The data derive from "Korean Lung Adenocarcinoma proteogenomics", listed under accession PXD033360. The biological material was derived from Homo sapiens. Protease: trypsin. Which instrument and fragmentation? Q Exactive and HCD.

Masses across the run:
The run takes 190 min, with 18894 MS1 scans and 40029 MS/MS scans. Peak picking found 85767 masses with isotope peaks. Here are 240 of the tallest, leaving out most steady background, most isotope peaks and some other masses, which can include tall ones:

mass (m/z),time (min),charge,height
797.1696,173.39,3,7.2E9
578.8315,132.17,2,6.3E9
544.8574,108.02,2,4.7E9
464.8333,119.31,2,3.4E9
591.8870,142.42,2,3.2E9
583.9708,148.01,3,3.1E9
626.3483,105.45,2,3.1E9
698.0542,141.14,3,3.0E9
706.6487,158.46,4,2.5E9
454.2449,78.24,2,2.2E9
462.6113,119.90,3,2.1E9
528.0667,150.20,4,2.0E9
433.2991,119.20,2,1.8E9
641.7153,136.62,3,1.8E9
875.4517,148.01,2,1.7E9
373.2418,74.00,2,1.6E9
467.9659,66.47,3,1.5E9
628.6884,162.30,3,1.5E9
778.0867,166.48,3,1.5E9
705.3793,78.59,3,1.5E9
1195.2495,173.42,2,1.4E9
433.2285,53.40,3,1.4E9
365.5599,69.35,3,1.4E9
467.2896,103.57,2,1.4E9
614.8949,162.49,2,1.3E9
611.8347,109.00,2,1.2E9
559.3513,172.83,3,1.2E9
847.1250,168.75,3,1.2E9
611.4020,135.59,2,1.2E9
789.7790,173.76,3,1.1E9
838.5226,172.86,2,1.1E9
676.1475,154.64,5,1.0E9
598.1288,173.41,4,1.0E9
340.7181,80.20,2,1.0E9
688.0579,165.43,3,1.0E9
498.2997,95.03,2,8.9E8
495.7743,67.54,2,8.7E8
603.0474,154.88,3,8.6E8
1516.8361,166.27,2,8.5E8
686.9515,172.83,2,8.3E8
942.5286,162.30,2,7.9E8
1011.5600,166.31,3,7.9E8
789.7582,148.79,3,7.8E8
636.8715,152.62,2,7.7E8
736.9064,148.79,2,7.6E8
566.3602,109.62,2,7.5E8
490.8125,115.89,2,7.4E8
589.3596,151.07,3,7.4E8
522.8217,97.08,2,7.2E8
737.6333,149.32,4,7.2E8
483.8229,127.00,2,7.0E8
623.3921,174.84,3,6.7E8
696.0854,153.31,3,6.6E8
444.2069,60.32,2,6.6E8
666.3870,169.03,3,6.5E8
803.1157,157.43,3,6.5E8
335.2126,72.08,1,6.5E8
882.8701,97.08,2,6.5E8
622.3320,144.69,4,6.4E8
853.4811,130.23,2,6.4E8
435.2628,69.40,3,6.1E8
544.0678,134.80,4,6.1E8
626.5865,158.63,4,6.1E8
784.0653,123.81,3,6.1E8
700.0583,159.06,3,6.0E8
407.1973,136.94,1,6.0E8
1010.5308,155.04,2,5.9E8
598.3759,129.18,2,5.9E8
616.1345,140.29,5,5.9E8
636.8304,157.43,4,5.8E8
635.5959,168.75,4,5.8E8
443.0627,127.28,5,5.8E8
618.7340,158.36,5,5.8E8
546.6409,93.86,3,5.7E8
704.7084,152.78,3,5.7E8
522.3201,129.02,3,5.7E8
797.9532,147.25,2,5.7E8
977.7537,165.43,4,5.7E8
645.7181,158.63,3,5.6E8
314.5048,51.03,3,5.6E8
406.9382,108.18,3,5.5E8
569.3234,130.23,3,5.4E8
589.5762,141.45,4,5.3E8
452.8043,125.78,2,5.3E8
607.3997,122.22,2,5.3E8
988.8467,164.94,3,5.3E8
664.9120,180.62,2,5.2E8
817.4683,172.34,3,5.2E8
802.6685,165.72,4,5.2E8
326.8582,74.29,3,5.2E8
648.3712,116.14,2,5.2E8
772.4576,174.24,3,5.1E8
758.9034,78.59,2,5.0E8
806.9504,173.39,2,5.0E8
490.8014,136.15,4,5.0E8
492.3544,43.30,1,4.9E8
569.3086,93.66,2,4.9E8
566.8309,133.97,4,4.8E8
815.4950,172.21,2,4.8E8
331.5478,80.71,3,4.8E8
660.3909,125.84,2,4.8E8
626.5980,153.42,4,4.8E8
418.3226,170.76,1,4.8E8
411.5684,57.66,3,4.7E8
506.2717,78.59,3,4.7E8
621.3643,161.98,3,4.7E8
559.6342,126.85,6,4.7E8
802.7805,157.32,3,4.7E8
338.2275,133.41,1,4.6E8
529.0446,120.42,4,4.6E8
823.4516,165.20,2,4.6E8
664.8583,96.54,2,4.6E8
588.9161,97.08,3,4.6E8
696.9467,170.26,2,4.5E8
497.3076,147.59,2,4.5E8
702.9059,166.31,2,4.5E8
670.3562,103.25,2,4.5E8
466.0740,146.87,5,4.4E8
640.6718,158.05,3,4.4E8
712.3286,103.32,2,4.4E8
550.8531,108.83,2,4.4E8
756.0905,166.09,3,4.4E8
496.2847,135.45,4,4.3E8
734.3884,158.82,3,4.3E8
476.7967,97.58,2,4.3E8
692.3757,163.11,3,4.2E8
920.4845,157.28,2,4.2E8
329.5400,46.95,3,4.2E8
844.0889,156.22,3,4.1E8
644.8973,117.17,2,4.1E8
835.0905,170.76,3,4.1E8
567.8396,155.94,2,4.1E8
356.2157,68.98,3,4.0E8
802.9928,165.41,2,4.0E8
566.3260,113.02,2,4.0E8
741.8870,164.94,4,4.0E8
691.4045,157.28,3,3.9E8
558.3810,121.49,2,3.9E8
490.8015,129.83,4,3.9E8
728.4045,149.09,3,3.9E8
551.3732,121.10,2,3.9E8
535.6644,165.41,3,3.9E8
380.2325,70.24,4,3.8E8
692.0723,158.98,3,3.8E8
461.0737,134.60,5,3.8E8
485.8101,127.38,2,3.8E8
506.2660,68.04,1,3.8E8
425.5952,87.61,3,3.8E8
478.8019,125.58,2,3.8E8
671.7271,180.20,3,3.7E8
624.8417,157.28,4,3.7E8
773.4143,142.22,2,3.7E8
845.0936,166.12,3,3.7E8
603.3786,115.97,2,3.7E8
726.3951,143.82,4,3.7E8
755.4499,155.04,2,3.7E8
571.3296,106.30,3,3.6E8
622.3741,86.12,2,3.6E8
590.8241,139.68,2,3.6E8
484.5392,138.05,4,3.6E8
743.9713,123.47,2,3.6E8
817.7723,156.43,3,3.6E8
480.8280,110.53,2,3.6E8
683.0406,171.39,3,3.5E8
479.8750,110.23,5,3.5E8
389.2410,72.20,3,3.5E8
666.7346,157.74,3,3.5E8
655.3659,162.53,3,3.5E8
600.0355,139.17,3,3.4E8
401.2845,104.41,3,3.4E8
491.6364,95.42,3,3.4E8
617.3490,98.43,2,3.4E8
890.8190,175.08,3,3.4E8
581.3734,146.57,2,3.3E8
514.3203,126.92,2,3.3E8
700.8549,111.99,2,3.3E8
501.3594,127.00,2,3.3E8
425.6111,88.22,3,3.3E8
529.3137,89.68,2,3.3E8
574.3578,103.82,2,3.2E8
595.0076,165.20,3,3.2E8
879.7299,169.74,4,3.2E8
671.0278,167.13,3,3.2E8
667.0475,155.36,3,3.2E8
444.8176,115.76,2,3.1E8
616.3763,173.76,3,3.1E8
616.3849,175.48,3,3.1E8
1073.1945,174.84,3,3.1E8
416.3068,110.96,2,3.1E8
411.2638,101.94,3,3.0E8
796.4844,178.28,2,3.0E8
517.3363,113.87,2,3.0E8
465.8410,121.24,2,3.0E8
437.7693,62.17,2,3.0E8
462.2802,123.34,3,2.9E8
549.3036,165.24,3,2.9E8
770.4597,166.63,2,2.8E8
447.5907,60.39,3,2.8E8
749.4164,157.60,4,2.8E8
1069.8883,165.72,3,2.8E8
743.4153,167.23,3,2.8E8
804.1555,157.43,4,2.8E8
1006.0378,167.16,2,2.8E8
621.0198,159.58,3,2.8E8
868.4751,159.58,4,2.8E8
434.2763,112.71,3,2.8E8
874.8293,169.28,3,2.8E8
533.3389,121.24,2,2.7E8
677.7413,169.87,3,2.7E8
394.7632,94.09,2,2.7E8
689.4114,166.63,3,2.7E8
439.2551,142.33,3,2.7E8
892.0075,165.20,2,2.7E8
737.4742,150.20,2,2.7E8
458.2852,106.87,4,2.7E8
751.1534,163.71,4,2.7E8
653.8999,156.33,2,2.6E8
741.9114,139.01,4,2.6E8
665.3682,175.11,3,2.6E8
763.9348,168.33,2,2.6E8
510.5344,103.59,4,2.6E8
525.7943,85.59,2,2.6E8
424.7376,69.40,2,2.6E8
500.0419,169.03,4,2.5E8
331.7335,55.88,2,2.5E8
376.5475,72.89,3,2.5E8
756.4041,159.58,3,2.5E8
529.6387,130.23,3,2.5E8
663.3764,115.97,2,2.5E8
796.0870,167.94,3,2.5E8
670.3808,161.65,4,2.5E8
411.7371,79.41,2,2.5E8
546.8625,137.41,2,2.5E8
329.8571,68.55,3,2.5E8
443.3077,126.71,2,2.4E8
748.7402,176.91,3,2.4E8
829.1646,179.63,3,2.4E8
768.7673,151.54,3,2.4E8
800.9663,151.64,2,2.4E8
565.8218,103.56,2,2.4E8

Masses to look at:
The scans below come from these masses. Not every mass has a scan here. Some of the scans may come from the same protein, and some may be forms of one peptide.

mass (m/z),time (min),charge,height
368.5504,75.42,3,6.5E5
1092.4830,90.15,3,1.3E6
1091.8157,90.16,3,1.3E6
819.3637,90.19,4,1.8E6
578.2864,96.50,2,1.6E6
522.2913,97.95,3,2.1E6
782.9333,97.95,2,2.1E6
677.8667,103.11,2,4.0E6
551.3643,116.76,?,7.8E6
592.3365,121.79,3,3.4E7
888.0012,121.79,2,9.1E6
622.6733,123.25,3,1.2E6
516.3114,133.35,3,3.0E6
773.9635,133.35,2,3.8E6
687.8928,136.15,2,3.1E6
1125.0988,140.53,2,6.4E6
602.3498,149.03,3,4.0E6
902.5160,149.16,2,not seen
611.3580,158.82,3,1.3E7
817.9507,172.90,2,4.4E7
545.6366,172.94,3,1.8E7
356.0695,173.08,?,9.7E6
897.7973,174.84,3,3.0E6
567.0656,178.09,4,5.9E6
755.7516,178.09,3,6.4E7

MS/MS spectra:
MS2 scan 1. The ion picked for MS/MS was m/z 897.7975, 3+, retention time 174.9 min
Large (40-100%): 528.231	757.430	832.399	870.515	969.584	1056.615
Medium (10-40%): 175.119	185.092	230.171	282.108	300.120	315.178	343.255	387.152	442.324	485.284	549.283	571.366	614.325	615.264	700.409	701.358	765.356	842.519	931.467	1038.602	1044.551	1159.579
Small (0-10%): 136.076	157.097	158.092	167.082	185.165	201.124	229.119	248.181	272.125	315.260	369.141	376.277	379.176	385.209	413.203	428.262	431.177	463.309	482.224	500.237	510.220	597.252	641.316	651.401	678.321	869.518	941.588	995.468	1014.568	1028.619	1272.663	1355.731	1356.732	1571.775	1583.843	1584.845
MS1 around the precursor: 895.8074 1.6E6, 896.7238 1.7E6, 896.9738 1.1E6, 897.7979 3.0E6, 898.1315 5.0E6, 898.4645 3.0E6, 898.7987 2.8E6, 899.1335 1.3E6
Fragment matches: 175.119 = y1, 379.176 = y3, 549.283 = y5, 678.321 = y6, 765.356 = y7, 995.468 = y9, 343.255 = b1, 442.324 = b2, 571.366 = b3, 700.409 = b4, 757.430 = b5, 870.515 = b6, 969.584 = b7, 1056.615 = b8, 1355.731 = b11, 1583.843 = b13, 158.092 = y1-NH3, 315.178 = y3-CH4SO, 428.262 = y4-CH4SO, 485.284 = y5-CH4SO, 614.325 = y6-CH4SO, 701.358 = y7-CH4SO, 832.399 = y8-CH4SO, 931.467 = y9-CH4SO, 1044.551 = y10-CH4SO, 1159.579 = y11-CH4SO, 1272.663 = y12-CH4SO, 1571.775 = y15-CH4SO, 1038.602 = b8-H2O, 315.260 = a1, 842.519 = a6, 941.588 = a7, 1028.619 = a8, 157.097 = int. SP-CO, 167.082 = int. SP-H2O, 185.092 = int. SP, 201.124 = int. VE-CO, 229.119 = int. VE, 272.125 = int. SPS, 282.108 = int. PSD-H2O, 300.120 = int. PSD, 387.152 = int. SPSD, 413.203 = int. PSDL, 431.177 = int. SDLD, 528.231 = int. PSDLD, 641.316 = int. PSDLDL, 230.171 = cleaved tag, 1356.732 = b11 iso1, 1584.845 = b13 iso1
Rank 1: [TMT6plex]-LVEEGIVSPSDLDLVMSEGLGM[Oxidation]R [very strong]

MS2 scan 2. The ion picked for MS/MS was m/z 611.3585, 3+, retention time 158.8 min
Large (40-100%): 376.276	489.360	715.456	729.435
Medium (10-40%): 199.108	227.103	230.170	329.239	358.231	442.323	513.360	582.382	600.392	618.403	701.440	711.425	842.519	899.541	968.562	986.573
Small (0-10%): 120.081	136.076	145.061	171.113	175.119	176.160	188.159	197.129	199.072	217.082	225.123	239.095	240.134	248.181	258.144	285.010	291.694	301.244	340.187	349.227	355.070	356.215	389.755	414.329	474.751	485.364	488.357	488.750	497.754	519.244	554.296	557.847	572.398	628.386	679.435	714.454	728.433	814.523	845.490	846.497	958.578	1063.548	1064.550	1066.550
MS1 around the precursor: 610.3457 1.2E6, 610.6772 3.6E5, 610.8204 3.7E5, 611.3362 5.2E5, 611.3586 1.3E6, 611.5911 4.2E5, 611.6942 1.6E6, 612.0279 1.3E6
Fragment matches: 376.276 = y1, 489.360 = y2, 618.403 = y3, 715.456 = y4, 358.231 = y4++, 846.497 = y5, 329.239 = b1, 442.323 = b2, 513.360 = b3, 600.392 = b4, 729.435 = b5, 842.519 = b6, 899.541 = b7, 986.573 = b8, 349.227 = y4-H2O++, 582.382 = b4-H2O, 711.425 = b5-H2O, 968.562 = b8-H2O, 301.244 = a1, 414.329 = a2, 485.364 = a3, 572.398 = a4, 701.440 = a5, 814.523 = a6, 958.578 = a8, 145.061 = int. GS, 171.113 = int. LG, 199.072 = int. SE-H2O, 199.108 = int. PE-CO, 217.082 = int. SE, 227.103 = int. PE, 240.134 = int. LGS-H2O, 258.144 = int. LGS, 340.187 = int. PEL, 230.170 = cleaved tag
Rank 1: [TMT6plex]-VIASELGSMPELK[TMT6plex] [very strong]

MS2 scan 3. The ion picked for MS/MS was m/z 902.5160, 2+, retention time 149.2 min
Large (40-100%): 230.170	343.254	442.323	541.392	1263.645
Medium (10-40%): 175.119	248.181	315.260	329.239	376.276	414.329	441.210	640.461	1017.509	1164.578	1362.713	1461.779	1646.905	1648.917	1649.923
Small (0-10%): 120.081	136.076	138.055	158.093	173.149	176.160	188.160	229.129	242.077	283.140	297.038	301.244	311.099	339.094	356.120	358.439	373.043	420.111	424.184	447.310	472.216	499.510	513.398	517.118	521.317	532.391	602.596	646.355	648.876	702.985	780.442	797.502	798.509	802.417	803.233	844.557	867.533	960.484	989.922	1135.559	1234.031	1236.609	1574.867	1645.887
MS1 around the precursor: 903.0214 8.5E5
Fragment matches: 175.119 = y1, 802.417 = y9, 960.484 = y11, 1017.509 = y12, 1164.578 = y13, 1263.645 = y14, 1362.713 = y15, 1461.779 = y16, 343.254 = b1, 442.323 = b2, 541.392 = b3, 640.461 = b4, 844.557 = b6, 158.093 = y1-NH3, 229.129 = y2-NH3, 315.260 = a1, 414.329 = a2, 513.398 = a3, 120.081 = imm(F), 230.170 = cleaved tag
Rank 1: [TMT6plex]-LVVVFGGTGAQGGSVAR [very strong]

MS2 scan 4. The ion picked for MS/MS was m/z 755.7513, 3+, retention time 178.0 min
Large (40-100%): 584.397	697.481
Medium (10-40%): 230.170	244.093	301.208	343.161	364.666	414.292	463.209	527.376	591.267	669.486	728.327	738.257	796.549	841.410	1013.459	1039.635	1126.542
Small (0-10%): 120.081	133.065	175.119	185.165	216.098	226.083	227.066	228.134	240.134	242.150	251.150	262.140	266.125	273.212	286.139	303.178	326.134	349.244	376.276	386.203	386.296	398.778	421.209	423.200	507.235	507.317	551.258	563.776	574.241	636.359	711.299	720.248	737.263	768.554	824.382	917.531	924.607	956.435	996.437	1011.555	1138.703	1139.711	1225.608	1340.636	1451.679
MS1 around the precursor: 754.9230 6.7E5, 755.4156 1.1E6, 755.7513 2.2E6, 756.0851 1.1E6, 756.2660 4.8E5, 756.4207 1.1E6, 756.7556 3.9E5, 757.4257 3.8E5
Fragment matches: 175.119 = y1, 303.178 = y2, 463.209 = y3, 591.267 = y4, 728.327 = y5, 364.666 = y5++, 841.410 = y6, 421.209 = y6++, 956.435 = y7, 1013.459 = y8, 507.235 = y8++, 1126.542 = y9, 563.776 = y9++, 1225.608 = y10, 1340.636 = y11, 301.208 = b1, 414.292 = b2, 527.376 = b3, 584.397 = b4, 697.481 = b5, 796.549 = b6, 924.607 = b7, 1039.635 = b8, 1138.703 = b9, 574.241 = y4-NH3, 711.299 = y5-NH3, 824.382 = y6-NH3, 996.437 = y8-NH3, 1451.679 = y12-NH3, 273.212 = a1, 386.296 = a2, 669.486 = a5, 768.554 = a6, 216.098 = int. QD-CO, 228.134 = int. VQ, 244.093 = int. QD, 251.150 = int. LH, 266.125 = int. HQ, 286.139 = int. IGD, 343.161 = int. VQD, 423.200 = int. GDLH, 230.170 = cleaved tag, 1139.711 = b9 iso1
Rank 1: [TMT6plex]-ALLGLVQDVIGDLHQC[Carbamidomethyl]QR as its M+1 isotope [very strong]

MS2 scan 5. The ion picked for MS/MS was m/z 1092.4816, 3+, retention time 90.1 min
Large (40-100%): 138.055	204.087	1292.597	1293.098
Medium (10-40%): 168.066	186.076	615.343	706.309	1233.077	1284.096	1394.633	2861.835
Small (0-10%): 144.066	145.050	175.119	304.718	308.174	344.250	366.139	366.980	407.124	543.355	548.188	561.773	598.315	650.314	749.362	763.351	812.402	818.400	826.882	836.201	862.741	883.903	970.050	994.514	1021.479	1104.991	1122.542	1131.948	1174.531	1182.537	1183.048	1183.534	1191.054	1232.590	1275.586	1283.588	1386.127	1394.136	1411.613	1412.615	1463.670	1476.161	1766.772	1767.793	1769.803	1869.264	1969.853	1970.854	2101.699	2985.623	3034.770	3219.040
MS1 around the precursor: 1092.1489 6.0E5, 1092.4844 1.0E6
Fragment matches: 175.119 = y1, 615.343 = b3, 308.174 = b3++, 1122.542 = b8, 561.773 = b8++, 1411.613 = b10, 706.309 = b10++, 826.882 = b12++, 883.903 = b13++, 598.315 = b3-NH3, 138.055 = HexNAc fragment, 144.066 = HexNAc fragment, 168.066 = HexNAc-2H2O, 186.076 = HexNAc-H2O, 204.087 = HexNAc, 366.139 = HexHexNAc, 1191.054 = Y0++, 1292.597 = Y1++, 1394.136 = Y2++, 1293.098 = Y1++ iso1, 1394.633 = Y2++ iso1, 1412.615 = b10 iso1
Rank 1: [TMT6plex]-RNDAGSYEC[Carbamidomethyl]EIQNPASAN[Glycan:HexNAc2Hex3]R as its M+2 isotope [strong]

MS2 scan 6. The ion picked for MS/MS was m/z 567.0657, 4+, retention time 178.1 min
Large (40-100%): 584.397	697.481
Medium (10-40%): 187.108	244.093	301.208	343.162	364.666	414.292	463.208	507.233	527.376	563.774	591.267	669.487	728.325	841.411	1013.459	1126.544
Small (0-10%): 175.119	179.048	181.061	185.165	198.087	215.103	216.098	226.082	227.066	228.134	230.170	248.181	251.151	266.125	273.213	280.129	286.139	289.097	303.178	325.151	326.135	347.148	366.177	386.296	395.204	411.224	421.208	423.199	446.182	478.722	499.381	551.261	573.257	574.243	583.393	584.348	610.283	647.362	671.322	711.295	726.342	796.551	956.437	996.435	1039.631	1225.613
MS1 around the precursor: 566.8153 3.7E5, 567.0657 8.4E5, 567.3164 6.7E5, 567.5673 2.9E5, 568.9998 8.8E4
Fragment matches: 175.119 = y1, 303.178 = y2, 463.208 = y3, 591.267 = y4, 728.325 = y5, 364.666 = y5++, 841.411 = y6, 421.208 = y6++, 956.437 = y7, 478.722 = y7++, 1013.459 = y8, 507.233 = y8++, 1126.544 = y9, 563.774 = y9++, 1225.613 = y10, 301.208 = b1, 414.292 = b2, 527.376 = b3, 584.397 = b4, 697.481 = b5, 796.551 = b6, 1039.631 = b8, 446.182 = y3-NH3, 573.257 = y4-H2O, 574.243 = y4-NH3, 711.295 = y5-NH3, 996.435 = y8-NH3, 726.342 = y12-NH3++, 273.213 = a1, 386.296 = a2, 499.381 = a3, 669.487 = a5, 187.108 = int. DV-CO, 215.103 = int. DV, 216.098 = int. QD-CO, 228.134 = int. VQ, 244.093 = int. QD, 251.151 = int. LH, 266.125 = int. HQ, 286.139 = int. IGD, 289.097 = int. QC[Carbamidomethyl], 343.162 = int. VQD, 366.177 = int. DLH, 423.199 = int. GDLH, 230.170 = cleaved tag
Rank 1: [TMT6plex]-ALLGLVQDVIGDLHQC[Carbamidomethyl]QR as its M+1 isotope [very strong]

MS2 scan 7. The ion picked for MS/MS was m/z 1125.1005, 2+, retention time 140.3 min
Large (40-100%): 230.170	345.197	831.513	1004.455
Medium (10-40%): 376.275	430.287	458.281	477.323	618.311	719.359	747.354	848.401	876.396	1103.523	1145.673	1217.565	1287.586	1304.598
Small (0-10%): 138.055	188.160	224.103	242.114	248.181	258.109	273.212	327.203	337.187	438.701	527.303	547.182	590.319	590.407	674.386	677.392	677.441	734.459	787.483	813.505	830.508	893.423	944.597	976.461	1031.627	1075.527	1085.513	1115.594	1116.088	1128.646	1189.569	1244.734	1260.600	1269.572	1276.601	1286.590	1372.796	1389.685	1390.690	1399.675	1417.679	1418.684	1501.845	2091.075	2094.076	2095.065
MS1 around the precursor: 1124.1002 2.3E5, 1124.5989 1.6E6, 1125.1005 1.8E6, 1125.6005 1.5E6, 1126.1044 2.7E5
Fragment matches: none
Rank 1: unknown

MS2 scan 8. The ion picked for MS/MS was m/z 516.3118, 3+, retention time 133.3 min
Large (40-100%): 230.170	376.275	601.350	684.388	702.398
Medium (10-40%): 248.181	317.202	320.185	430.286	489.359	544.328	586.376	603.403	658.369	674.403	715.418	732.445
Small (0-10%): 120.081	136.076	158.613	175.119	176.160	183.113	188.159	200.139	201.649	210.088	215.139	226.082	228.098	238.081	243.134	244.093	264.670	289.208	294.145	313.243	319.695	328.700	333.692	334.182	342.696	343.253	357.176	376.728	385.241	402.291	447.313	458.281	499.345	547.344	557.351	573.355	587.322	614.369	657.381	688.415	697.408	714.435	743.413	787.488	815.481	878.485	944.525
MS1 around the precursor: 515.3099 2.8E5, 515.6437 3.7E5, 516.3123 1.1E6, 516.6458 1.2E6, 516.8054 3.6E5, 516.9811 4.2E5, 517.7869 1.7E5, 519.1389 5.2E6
Fragment matches: 376.275 = y1, 489.359 = y2, 603.403 = y3, 732.445 = y4, 317.202 = b1, 430.286 = b2, 544.328 = b3, 601.350 = b4, 702.398 = b5, 815.481 = b6, 944.525 = b7, 586.376 = y3-NH3, 714.435 = y4-H2O, 715.418 = y4-NH3, 684.388 = b5-H2O, 289.208 = a1, 402.291 = a2, 573.355 = a4, 674.403 = a5, 787.488 = a6, 215.139 = int. TI, 226.082 = int. EN-H2O, 243.134 = int. IE, 244.093 = int. EN, 357.176 = int. IEN, 230.170 = cleaved tag
Rank 1: [TMT6plex]-SLNGTIENLK[TMT6plex] [very strong]

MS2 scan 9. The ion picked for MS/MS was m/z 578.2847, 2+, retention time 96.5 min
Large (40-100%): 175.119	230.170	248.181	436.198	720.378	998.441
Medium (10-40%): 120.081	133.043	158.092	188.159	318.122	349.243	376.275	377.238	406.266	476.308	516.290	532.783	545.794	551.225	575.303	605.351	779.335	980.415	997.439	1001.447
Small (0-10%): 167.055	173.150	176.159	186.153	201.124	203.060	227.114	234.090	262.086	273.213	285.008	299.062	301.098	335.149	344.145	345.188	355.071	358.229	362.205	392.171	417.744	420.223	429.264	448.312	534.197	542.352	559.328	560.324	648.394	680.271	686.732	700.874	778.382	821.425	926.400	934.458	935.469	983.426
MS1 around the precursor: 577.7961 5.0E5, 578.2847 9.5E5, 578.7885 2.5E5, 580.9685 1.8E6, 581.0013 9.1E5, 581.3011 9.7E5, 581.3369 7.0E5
Fragment matches: 175.119 = y1, 335.149 = y2, 436.198 = y3, 551.225 = y4, 680.271 = y5, 779.335 = y6, 377.238 = b1, 476.308 = b2, 605.351 = b3, 720.378 = b4, 821.425 = b5, 158.092 = y1-NH3, 318.122 = y2-NH3, 534.197 = y4-NH3, 349.243 = a1, 448.312 = a2, 234.090 = int. TC[Carbamidomethyl]-CO, 262.086 = int. TC[Carbamidomethyl], 344.145 = int. VED, 120.081 = imm(F), 133.043 = imm(C(cam)), 230.170 = cleaved tag
Rank 1: [TMT6plex]-FVEDTC[Carbamidomethyl]R [very strong]

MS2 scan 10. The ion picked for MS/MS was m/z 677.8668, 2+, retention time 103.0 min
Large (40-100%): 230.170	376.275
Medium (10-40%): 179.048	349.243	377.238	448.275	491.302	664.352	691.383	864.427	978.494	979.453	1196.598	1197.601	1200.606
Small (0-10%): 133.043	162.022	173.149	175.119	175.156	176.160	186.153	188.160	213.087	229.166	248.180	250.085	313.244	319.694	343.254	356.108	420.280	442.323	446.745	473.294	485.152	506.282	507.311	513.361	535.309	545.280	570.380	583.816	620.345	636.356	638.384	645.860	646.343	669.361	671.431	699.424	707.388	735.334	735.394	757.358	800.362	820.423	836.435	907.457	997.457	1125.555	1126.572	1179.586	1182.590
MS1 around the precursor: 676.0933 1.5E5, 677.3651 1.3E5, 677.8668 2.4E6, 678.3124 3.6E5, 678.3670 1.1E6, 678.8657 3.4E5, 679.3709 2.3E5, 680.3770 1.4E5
Fragment matches: 376.275 = y1, 491.302 = y2, 620.345 = y3, 691.383 = y4, 820.423 = y5, 907.457 = y6, 978.494 = y7, 377.238 = b1, 448.275 = b2, 535.309 = b3, 664.352 = b4, 735.394 = b5, 864.427 = b6, 979.453 = b7, 473.294 = y2-H2O, 646.343 = b4-H2O, 349.243 = a1, 420.280 = a2, 507.311 = a3, 636.356 = a4, 707.388 = a5, 836.435 = a6, 230.170 = cleaved tag
Rank 1: [TMT6plex]-FASEAEDK[TMT6plex] [very strong]

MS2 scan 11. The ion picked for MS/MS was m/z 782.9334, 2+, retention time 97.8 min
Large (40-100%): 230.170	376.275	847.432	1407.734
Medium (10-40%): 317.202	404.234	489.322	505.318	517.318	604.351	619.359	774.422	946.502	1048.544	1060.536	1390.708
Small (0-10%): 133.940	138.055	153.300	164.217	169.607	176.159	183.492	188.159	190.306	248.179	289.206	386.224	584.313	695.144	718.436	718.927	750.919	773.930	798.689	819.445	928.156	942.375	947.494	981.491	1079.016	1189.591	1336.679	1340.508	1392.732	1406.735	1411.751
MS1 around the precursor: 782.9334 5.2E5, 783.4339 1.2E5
Fragment matches: 376.275 = y1, 505.318 = y2, 619.359 = y3, 718.436 = y4, 1048.544 = y7, 317.202 = b1, 404.234 = b2, 517.318 = b3, 604.351 = b4, 847.432 = b6, 946.502 = b7, 1060.536 = b8, 1189.591 = b9, 386.224 = b2-H2O, 289.206 = a1, 489.322 = a3, 819.445 = a6, 773.930 = prec-H2O++, 774.422 = prec-NH3++, 230.170 = cleaved tag
Rank 1: [TMT6plex]-SSLSNEVNEK[TMT6plex] [very strong]

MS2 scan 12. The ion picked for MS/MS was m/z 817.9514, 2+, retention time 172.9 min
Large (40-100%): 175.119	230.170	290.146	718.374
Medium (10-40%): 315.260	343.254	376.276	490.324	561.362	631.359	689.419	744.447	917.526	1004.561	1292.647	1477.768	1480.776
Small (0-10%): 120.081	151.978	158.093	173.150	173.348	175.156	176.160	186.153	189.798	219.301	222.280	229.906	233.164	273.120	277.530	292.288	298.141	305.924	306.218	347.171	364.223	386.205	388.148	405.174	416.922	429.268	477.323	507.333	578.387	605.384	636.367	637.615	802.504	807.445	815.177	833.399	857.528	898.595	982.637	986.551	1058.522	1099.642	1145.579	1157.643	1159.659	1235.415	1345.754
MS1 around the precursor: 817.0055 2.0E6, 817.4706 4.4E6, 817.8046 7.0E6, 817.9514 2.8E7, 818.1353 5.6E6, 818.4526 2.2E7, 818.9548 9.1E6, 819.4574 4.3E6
Fragment matches: 175.119 = y1, 290.146 = y2, 405.174 = y3, 718.374 = y6, 833.399 = y7, 1145.579 = y10, 1292.647 = y11, 343.254 = b1, 490.324 = b2, 561.362 = b3, 689.419 = b4, 802.504 = b5, 917.526 = b6, 1004.561 = b7, 1345.754 = b10, 158.093 = y1-NH3, 273.120 = y2-NH3, 388.148 = y3-NH3, 986.551 = b7-H2O, 1099.642 = b8-H2O, 315.260 = a1, 347.171 = int. FAQ, 120.081 = imm(F), 230.170 = cleaved tag
Rank 1: [TMT6plex]-IFAQLDSIIDDR [very strong]
Probable second peptide in the scan: [TMT6plex]-QATTIIADNIIFLSDQTK[TMT6plex] [z=3] - 376.276 = y1, 429.268 = b2, 477.323 = y2, 605.384 = y3, 631.359 = b4, 744.447 = b5, 807.445 = y5, 857.528 = b6, 1157.643 = b9

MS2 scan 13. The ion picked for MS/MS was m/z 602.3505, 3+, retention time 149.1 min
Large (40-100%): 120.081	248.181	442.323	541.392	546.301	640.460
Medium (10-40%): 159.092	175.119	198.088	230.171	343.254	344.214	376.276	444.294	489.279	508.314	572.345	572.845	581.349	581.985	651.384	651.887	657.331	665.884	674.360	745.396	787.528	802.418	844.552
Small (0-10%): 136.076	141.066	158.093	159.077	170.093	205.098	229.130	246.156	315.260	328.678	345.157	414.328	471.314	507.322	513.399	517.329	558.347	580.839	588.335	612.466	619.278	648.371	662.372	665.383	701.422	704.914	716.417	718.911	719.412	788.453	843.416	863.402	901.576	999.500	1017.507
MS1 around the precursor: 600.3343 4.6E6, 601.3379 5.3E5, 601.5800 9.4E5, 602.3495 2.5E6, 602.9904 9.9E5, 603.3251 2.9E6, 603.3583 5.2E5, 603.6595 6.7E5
Fragment matches: 175.119 = y1, 246.156 = y2, 489.279 = y5, 546.301 = y6, 674.360 = y7, 745.396 = y8, 802.418 = y9, 1017.507 = y12, 343.254 = b1, 442.323 = b2, 541.392 = b3, 640.460 = b4, 787.528 = b5, 844.552 = b6, 901.576 = b7, 158.093 = y1-NH3, 229.130 = y2-NH3, 657.331 = y7-NH3, 328.678 = y7-H2O++, 999.500 = y12-H2O, 315.260 = a1, 414.328 = a2, 513.399 = a3, 612.466 = a4, 141.066 = int. GT-H2O, 159.077 = int. GT, 205.098 = int. FG, 120.081 = imm(F), 230.171 = cleaved tag
Rank 1: [TMT6plex]-LVVVFGGTGAQGGSVAR as its M+1 isotope [very strong]

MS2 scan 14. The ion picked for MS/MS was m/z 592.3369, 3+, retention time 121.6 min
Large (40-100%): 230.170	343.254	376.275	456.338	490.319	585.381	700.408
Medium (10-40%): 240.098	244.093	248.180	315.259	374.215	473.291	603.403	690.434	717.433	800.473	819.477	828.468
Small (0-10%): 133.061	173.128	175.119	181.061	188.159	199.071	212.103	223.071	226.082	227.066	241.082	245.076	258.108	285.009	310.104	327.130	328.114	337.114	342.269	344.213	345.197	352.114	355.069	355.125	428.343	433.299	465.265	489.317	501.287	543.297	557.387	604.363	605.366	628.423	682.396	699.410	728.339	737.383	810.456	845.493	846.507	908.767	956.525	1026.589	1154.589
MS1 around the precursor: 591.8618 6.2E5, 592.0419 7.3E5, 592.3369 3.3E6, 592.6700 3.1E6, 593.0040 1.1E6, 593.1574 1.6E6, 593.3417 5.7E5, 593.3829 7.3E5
Fragment matches: 376.275 = y1, 490.319 = y2, 603.403 = y3, 690.434 = y4, 819.477 = y5, 343.254 = b1, 456.338 = b2, 585.381 = b3, 700.408 = b4, 828.468 = b5, 956.525 = b6, 473.291 = y2-NH3, 465.265 = y6-H2O++, 682.396 = b4-H2O, 810.456 = b5-H2O, 1154.589 = b8-H2O, 315.259 = a1, 428.343 = a2, 557.387 = a3, 800.473 = a5, 227.066 = int. ED-H2O, 240.098 = int. QE-H2O, 244.093 = int. DQ, 245.076 = int. ED, 258.108 = int. QE, 230.170 = cleaved tag
Rank 1: [TMT6plex]-IIEDQQESLNK[TMT6plex] [very strong]

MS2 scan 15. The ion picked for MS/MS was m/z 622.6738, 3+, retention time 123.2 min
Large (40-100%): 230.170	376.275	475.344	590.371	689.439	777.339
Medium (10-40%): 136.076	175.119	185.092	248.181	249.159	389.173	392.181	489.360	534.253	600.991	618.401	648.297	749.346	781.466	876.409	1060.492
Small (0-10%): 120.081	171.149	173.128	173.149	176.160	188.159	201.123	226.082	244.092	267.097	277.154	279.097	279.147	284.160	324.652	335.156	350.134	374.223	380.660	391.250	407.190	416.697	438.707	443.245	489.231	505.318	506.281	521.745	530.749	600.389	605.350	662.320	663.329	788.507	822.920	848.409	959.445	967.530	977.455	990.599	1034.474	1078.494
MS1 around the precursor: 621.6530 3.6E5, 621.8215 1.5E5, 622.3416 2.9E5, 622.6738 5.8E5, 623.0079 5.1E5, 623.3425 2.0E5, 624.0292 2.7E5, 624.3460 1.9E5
Fragment matches: 376.275 = y1, 475.344 = y2, 590.371 = y3, 689.439 = y4, 788.507 = y5, 990.599 = y7, 374.223 = b2, 534.253 = b3, 648.297 = b4, 777.339 = b5, 876.409 = b6, 977.455 = b7, 1078.494 = b8, 959.445 = b7-H2O, 1060.492 = b8-H2O, 749.346 = a5, 848.409 = a6, 173.128 = int. VT-CO, 201.123 = int. VT, 226.082 = int. NE-H2O, 244.092 = int. NE, 230.170 = cleaved tag
Rank 1: [TMT6plex]-SGC[Carbamidomethyl]NEVTTVVDVK[TMT6plex] [very strong]

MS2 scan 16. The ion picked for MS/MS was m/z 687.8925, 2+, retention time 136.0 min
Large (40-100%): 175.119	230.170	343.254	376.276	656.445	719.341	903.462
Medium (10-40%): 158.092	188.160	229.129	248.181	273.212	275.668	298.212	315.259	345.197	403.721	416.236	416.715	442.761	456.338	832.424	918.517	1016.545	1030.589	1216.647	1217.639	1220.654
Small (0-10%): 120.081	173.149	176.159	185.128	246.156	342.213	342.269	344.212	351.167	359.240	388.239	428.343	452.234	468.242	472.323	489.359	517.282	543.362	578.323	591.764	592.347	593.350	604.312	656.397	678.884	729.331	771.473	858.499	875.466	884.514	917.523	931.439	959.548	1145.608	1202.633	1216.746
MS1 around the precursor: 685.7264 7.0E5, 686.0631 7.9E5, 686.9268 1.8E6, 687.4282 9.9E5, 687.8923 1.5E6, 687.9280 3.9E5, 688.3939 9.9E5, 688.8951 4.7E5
Fragment matches: 175.119 = y1, 246.156 = y2, 359.240 = y3, 472.323 = y4, 543.362 = y5, 656.445 = y6, 771.473 = y7, 858.499 = y8, 959.548 = y9, 1030.589 = y10, 345.197 = b1, 416.236 = b2, 517.282 = b3, 604.312 = b4, 719.341 = b5, 832.424 = b6, 903.462 = b7, 1016.545 = b8, 158.092 = y1-NH3, 229.129 = y2-NH3, 342.213 = y3-NH3, 388.239 = a2, 875.466 = a7, 678.884 = prec-H2O++, 185.128 = int. LA, 298.212 = int. LAI, 230.170 = cleaved tag
Rank 1: [TMT6plex]-DATSDLAIIAR [very strong]

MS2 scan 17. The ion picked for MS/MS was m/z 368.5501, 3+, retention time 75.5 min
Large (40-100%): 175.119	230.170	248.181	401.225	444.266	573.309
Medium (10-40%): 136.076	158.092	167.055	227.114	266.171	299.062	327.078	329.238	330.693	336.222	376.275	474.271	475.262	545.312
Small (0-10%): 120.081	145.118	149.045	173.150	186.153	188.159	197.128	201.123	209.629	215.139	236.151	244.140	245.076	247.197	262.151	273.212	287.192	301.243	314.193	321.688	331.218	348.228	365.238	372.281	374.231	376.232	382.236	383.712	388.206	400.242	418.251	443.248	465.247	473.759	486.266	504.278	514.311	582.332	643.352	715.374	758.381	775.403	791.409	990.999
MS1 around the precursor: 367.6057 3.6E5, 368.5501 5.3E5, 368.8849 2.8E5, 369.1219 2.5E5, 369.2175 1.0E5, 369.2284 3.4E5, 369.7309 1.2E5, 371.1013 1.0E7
Fragment matches: 175.119 = y1, 331.218 = y2, 418.251 = y3, 209.629 = y3++, 266.171 = y4++, 330.693 = y5++, 775.403 = y6, 388.206 = y6++, 329.238 = b1, 444.266 = b2, 573.309 = b3, 158.092 = y1-NH3, 314.193 = y2-NH3, 400.242 = y3-H2O, 401.225 = y3-NH3, 514.311 = y4-NH3, 643.352 = y5-NH3, 321.688 = y5-H2O++, 758.381 = y6-NH3, 301.243 = a1, 545.312 = a3, 201.123 = int. IS, 244.140 = int. SR, 245.076 = int. DE, 486.266 = int. EISR, 230.170 = cleaved tag
Rank 1: [TMT6plex]-VDEISRR [very strong]

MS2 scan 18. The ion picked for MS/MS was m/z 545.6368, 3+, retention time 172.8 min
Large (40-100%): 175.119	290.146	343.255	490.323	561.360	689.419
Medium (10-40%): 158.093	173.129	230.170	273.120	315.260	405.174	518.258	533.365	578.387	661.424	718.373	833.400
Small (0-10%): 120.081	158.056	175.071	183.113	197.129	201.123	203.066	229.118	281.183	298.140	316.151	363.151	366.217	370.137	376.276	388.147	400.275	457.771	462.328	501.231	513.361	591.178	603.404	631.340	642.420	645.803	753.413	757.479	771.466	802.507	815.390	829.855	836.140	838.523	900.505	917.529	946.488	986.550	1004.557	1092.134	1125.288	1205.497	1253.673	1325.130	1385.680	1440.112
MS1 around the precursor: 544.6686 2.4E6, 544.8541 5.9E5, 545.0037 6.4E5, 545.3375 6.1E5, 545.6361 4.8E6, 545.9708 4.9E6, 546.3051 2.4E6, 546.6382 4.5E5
Same neutral mass as scan 12, at another charge and at about the same time. Shared peaks include scan 12's b5, b6, b7, y1, y2, y3, y6 and y7.
Fragment matches: 175.119 = y1, 290.146 = y2, 405.174 = y3, 518.258 = y4, 631.340 = y5, 718.373 = y6, 833.400 = y7, 946.488 = y8, 343.255 = b1, 490.323 = b2, 561.360 = b3, 689.419 = b4, 802.507 = b5, 917.529 = b6, 1004.557 = b7, 158.093 = y1-NH3, 273.120 = y2-NH3, 388.147 = y3-NH3, 501.231 = y4-NH3, 815.390 = y7-H2O, 900.505 = b6-NH3, 986.550 = b7-H2O, 315.260 = a1, 462.328 = a2, 533.365 = a3, 661.424 = a4, 173.129 = int. SI-CO, 175.071 = int. DS-CO, 183.113 = int. SI-H2O, 201.123 = int. SI, 203.066 = int. DS, 229.118 = int. LD, 298.140 = int. LDS-H2O, 316.151 = int. LDS, 120.081 = imm(F), 230.170 = cleaved tag
Rank 1: [TMT6plex]-IFAQLDSIIDDR [very strong]

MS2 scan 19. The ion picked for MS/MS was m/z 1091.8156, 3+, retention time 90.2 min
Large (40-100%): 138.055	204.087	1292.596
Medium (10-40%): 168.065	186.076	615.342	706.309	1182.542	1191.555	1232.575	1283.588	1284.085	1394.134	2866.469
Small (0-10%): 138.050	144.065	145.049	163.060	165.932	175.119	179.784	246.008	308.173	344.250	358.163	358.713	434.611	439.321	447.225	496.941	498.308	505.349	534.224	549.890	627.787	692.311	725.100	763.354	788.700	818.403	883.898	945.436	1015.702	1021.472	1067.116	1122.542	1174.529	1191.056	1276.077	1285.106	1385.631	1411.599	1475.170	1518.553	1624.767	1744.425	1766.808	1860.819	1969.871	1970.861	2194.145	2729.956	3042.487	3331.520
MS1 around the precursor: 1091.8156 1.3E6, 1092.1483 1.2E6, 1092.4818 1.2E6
Fragment matches: 175.119 = y1, 447.225 = y4, 615.342 = b3, 308.173 = b3++, 1122.542 = b8, 1411.599 = b10, 706.309 = b10++, 1766.808 = b13, 883.898 = b13++, 138.055 = HexNAc fragment, 144.065 = HexNAc fragment, 168.065 = HexNAc-2H2O, 186.076 = HexNAc-H2O, 204.087 = HexNAc, 1191.056 = Y0++, 1292.596 = Y1++, 1394.134 = Y2++, 1475.170 = Y3++, 1191.555 = Y0++ iso1
Rank 1: [TMT6plex]-RNDAGSYEC[Carbamidomethyl]EIQNPASAN[Glycan:HexNAc2Hex3]R [strong]

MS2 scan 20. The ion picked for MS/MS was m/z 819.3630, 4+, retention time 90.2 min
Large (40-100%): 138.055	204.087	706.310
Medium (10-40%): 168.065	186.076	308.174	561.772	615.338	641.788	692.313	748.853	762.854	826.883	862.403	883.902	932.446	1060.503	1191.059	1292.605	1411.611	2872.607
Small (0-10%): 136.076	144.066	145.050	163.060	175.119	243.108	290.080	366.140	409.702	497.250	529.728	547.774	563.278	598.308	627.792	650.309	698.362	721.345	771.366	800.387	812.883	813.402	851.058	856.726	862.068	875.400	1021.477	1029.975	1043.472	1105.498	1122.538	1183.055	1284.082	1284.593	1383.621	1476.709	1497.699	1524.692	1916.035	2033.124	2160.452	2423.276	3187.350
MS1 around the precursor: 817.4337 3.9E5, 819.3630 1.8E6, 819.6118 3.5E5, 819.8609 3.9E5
Fragment matches: 175.119 = y1, 615.338 = b3, 308.174 = b3++, 497.250 = b7++, 1122.538 = b8, 561.772 = b8++, 641.788 = b9++, 1411.611 = b10, 706.310 = b10++, 1524.692 = b11, 762.854 = b11++, 826.883 = b12++, 883.902 = b13++, 598.308 = b3-NH3, 813.402 = b6-NH3, 1383.621 = a10, 138.055 = HexNAc fragment, 144.066 = HexNAc fragment, 168.065 = HexNAc-2H2O, 186.076 = HexNAc-H2O, 204.087 = HexNAc, 366.140 = HexHexNAc, 862.068 = Y1+++, 1191.059 = Y0++, 1292.605 = Y1++, 243.108 = int. QN, 290.080 = int. EC[Carbamidomethyl], 136.076 = imm(Y), 862.403 = Y1+++ iso1
Rank 1: [TMT6plex]-RNDAGSYEC[Carbamidomethyl]EIQNPASAN[Glycan:HexNAc2Hex3]R as its M+1 isotope [strong]

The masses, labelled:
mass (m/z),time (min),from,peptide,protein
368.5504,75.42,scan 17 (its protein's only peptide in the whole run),[TMT6plex]-VDEISRR,CTSK (rests on one peptide)
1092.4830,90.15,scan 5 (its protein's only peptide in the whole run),[TMT6plex]-RNDAGSYEC[Carbamidomethyl]EIQNPASAN[Glycan:HexNAc2Hex3]R as its M+2 isotope,CEACAM6 (rests on one peptide)
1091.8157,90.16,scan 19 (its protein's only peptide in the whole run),[TMT6plex]-RNDAGSYEC[Carbamidomethyl]EIQNPASAN[Glycan:HexNAc2Hex3]R,CEACAM6 (rests on one peptide)
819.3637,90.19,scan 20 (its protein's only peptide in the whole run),[TMT6plex]-RNDAGSYEC[Carbamidomethyl]EIQNPASAN[Glycan:HexNAc2Hex3]R as its M+1 isotope,CEACAM6 (rests on one peptide)
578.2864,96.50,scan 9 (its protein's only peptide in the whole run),[TMT6plex]-FVEDTC[Carbamidomethyl]R,UNC13D (rests on one peptide)
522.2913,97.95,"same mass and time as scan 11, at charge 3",[TMT6plex]-SSLSNEVNEK[TMT6plex],UACA
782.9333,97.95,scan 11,[TMT6plex]-SSLSNEVNEK[TMT6plex],UACA
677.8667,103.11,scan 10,[TMT6plex]-FASEAEDK[TMT6plex],LARS1
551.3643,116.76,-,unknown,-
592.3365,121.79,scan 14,[TMT6plex]-IIEDQQESLNK[TMT6plex],SSB
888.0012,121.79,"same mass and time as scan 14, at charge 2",[TMT6plex]-IIEDQQESLNK[TMT6plex],SSB
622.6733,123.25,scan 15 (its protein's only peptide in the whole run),[TMT6plex]-SGC[Carbamidomethyl]NEVTTVVDVK[TMT6plex],SFRP4 (rests on one peptide)
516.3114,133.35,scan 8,[TMT6plex]-SLNGTIENLK[TMT6plex],UACA
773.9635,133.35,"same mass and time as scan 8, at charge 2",[TMT6plex]-SLNGTIENLK[TMT6plex],UACA
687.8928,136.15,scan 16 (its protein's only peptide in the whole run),[TMT6plex]-DATSDLAIIAR,DHX38 (rests on one peptide)
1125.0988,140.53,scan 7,unknown,-
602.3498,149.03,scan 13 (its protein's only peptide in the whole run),[TMT6plex]-LVVVFGGTGAQGGSVAR as its M+1 isotope,NMRAL1 (rests on one peptide)
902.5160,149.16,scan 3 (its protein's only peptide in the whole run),[TMT6plex]-LVVVFGGTGAQGGSVAR,NMRAL1 (rests on one peptide)
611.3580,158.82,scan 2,[TMT6plex]-VIASELGSMPELK[TMT6plex],LARS1
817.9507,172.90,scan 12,[TMT6plex]-IFAQLDSIIDDR,CRYL1
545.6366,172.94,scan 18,[TMT6plex]-IFAQLDSIIDDR,CRYL1
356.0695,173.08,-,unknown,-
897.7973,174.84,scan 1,[TMT6plex]-LVEEGIVSPSDLDLVMSEGLGM[Oxidation]R,CRYL1
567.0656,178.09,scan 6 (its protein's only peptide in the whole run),[TMT6plex]-ALLGLVQDVIGDLHQC[Carbamidomethyl]QR as its M+1 isotope,UNC13D (rests on one peptide)
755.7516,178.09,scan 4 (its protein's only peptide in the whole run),[TMT6plex]-ALLGLVQDVIGDLHQC[Carbamidomethyl]QR as its M+1 isotope,UNC13D (rests on one peptide)

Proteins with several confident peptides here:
- Scans 1, 12 and 18: 2 peptides of Lambda-crystallin homolog (CRYL1, Q9Y2S2). These scans cover residues 105-116 and 209-231 of its 319 residues.
- Scans 2 and 10: 2 peptides of Leucine--tRNA ligase, cytoplasmic (LARS1, Q9P2J5). These scans cover residues 971-983 and 1040-1047 of its 1176 residues.
- Scans 4, 6 and 9: 2 peptides of Protein unc-13 homolog D (UNC13D, Q70J99). These scans cover residues 490-507 and 662-668 of its 1090 residues.
- Scans 8 and 11: 2 peptides of Uveal autoantigen with coiled-coil domains and ankyrin repeats (UACA, Q9BZF9). These scans cover residues 637-646 and 1123-1132 of its 1416 residues.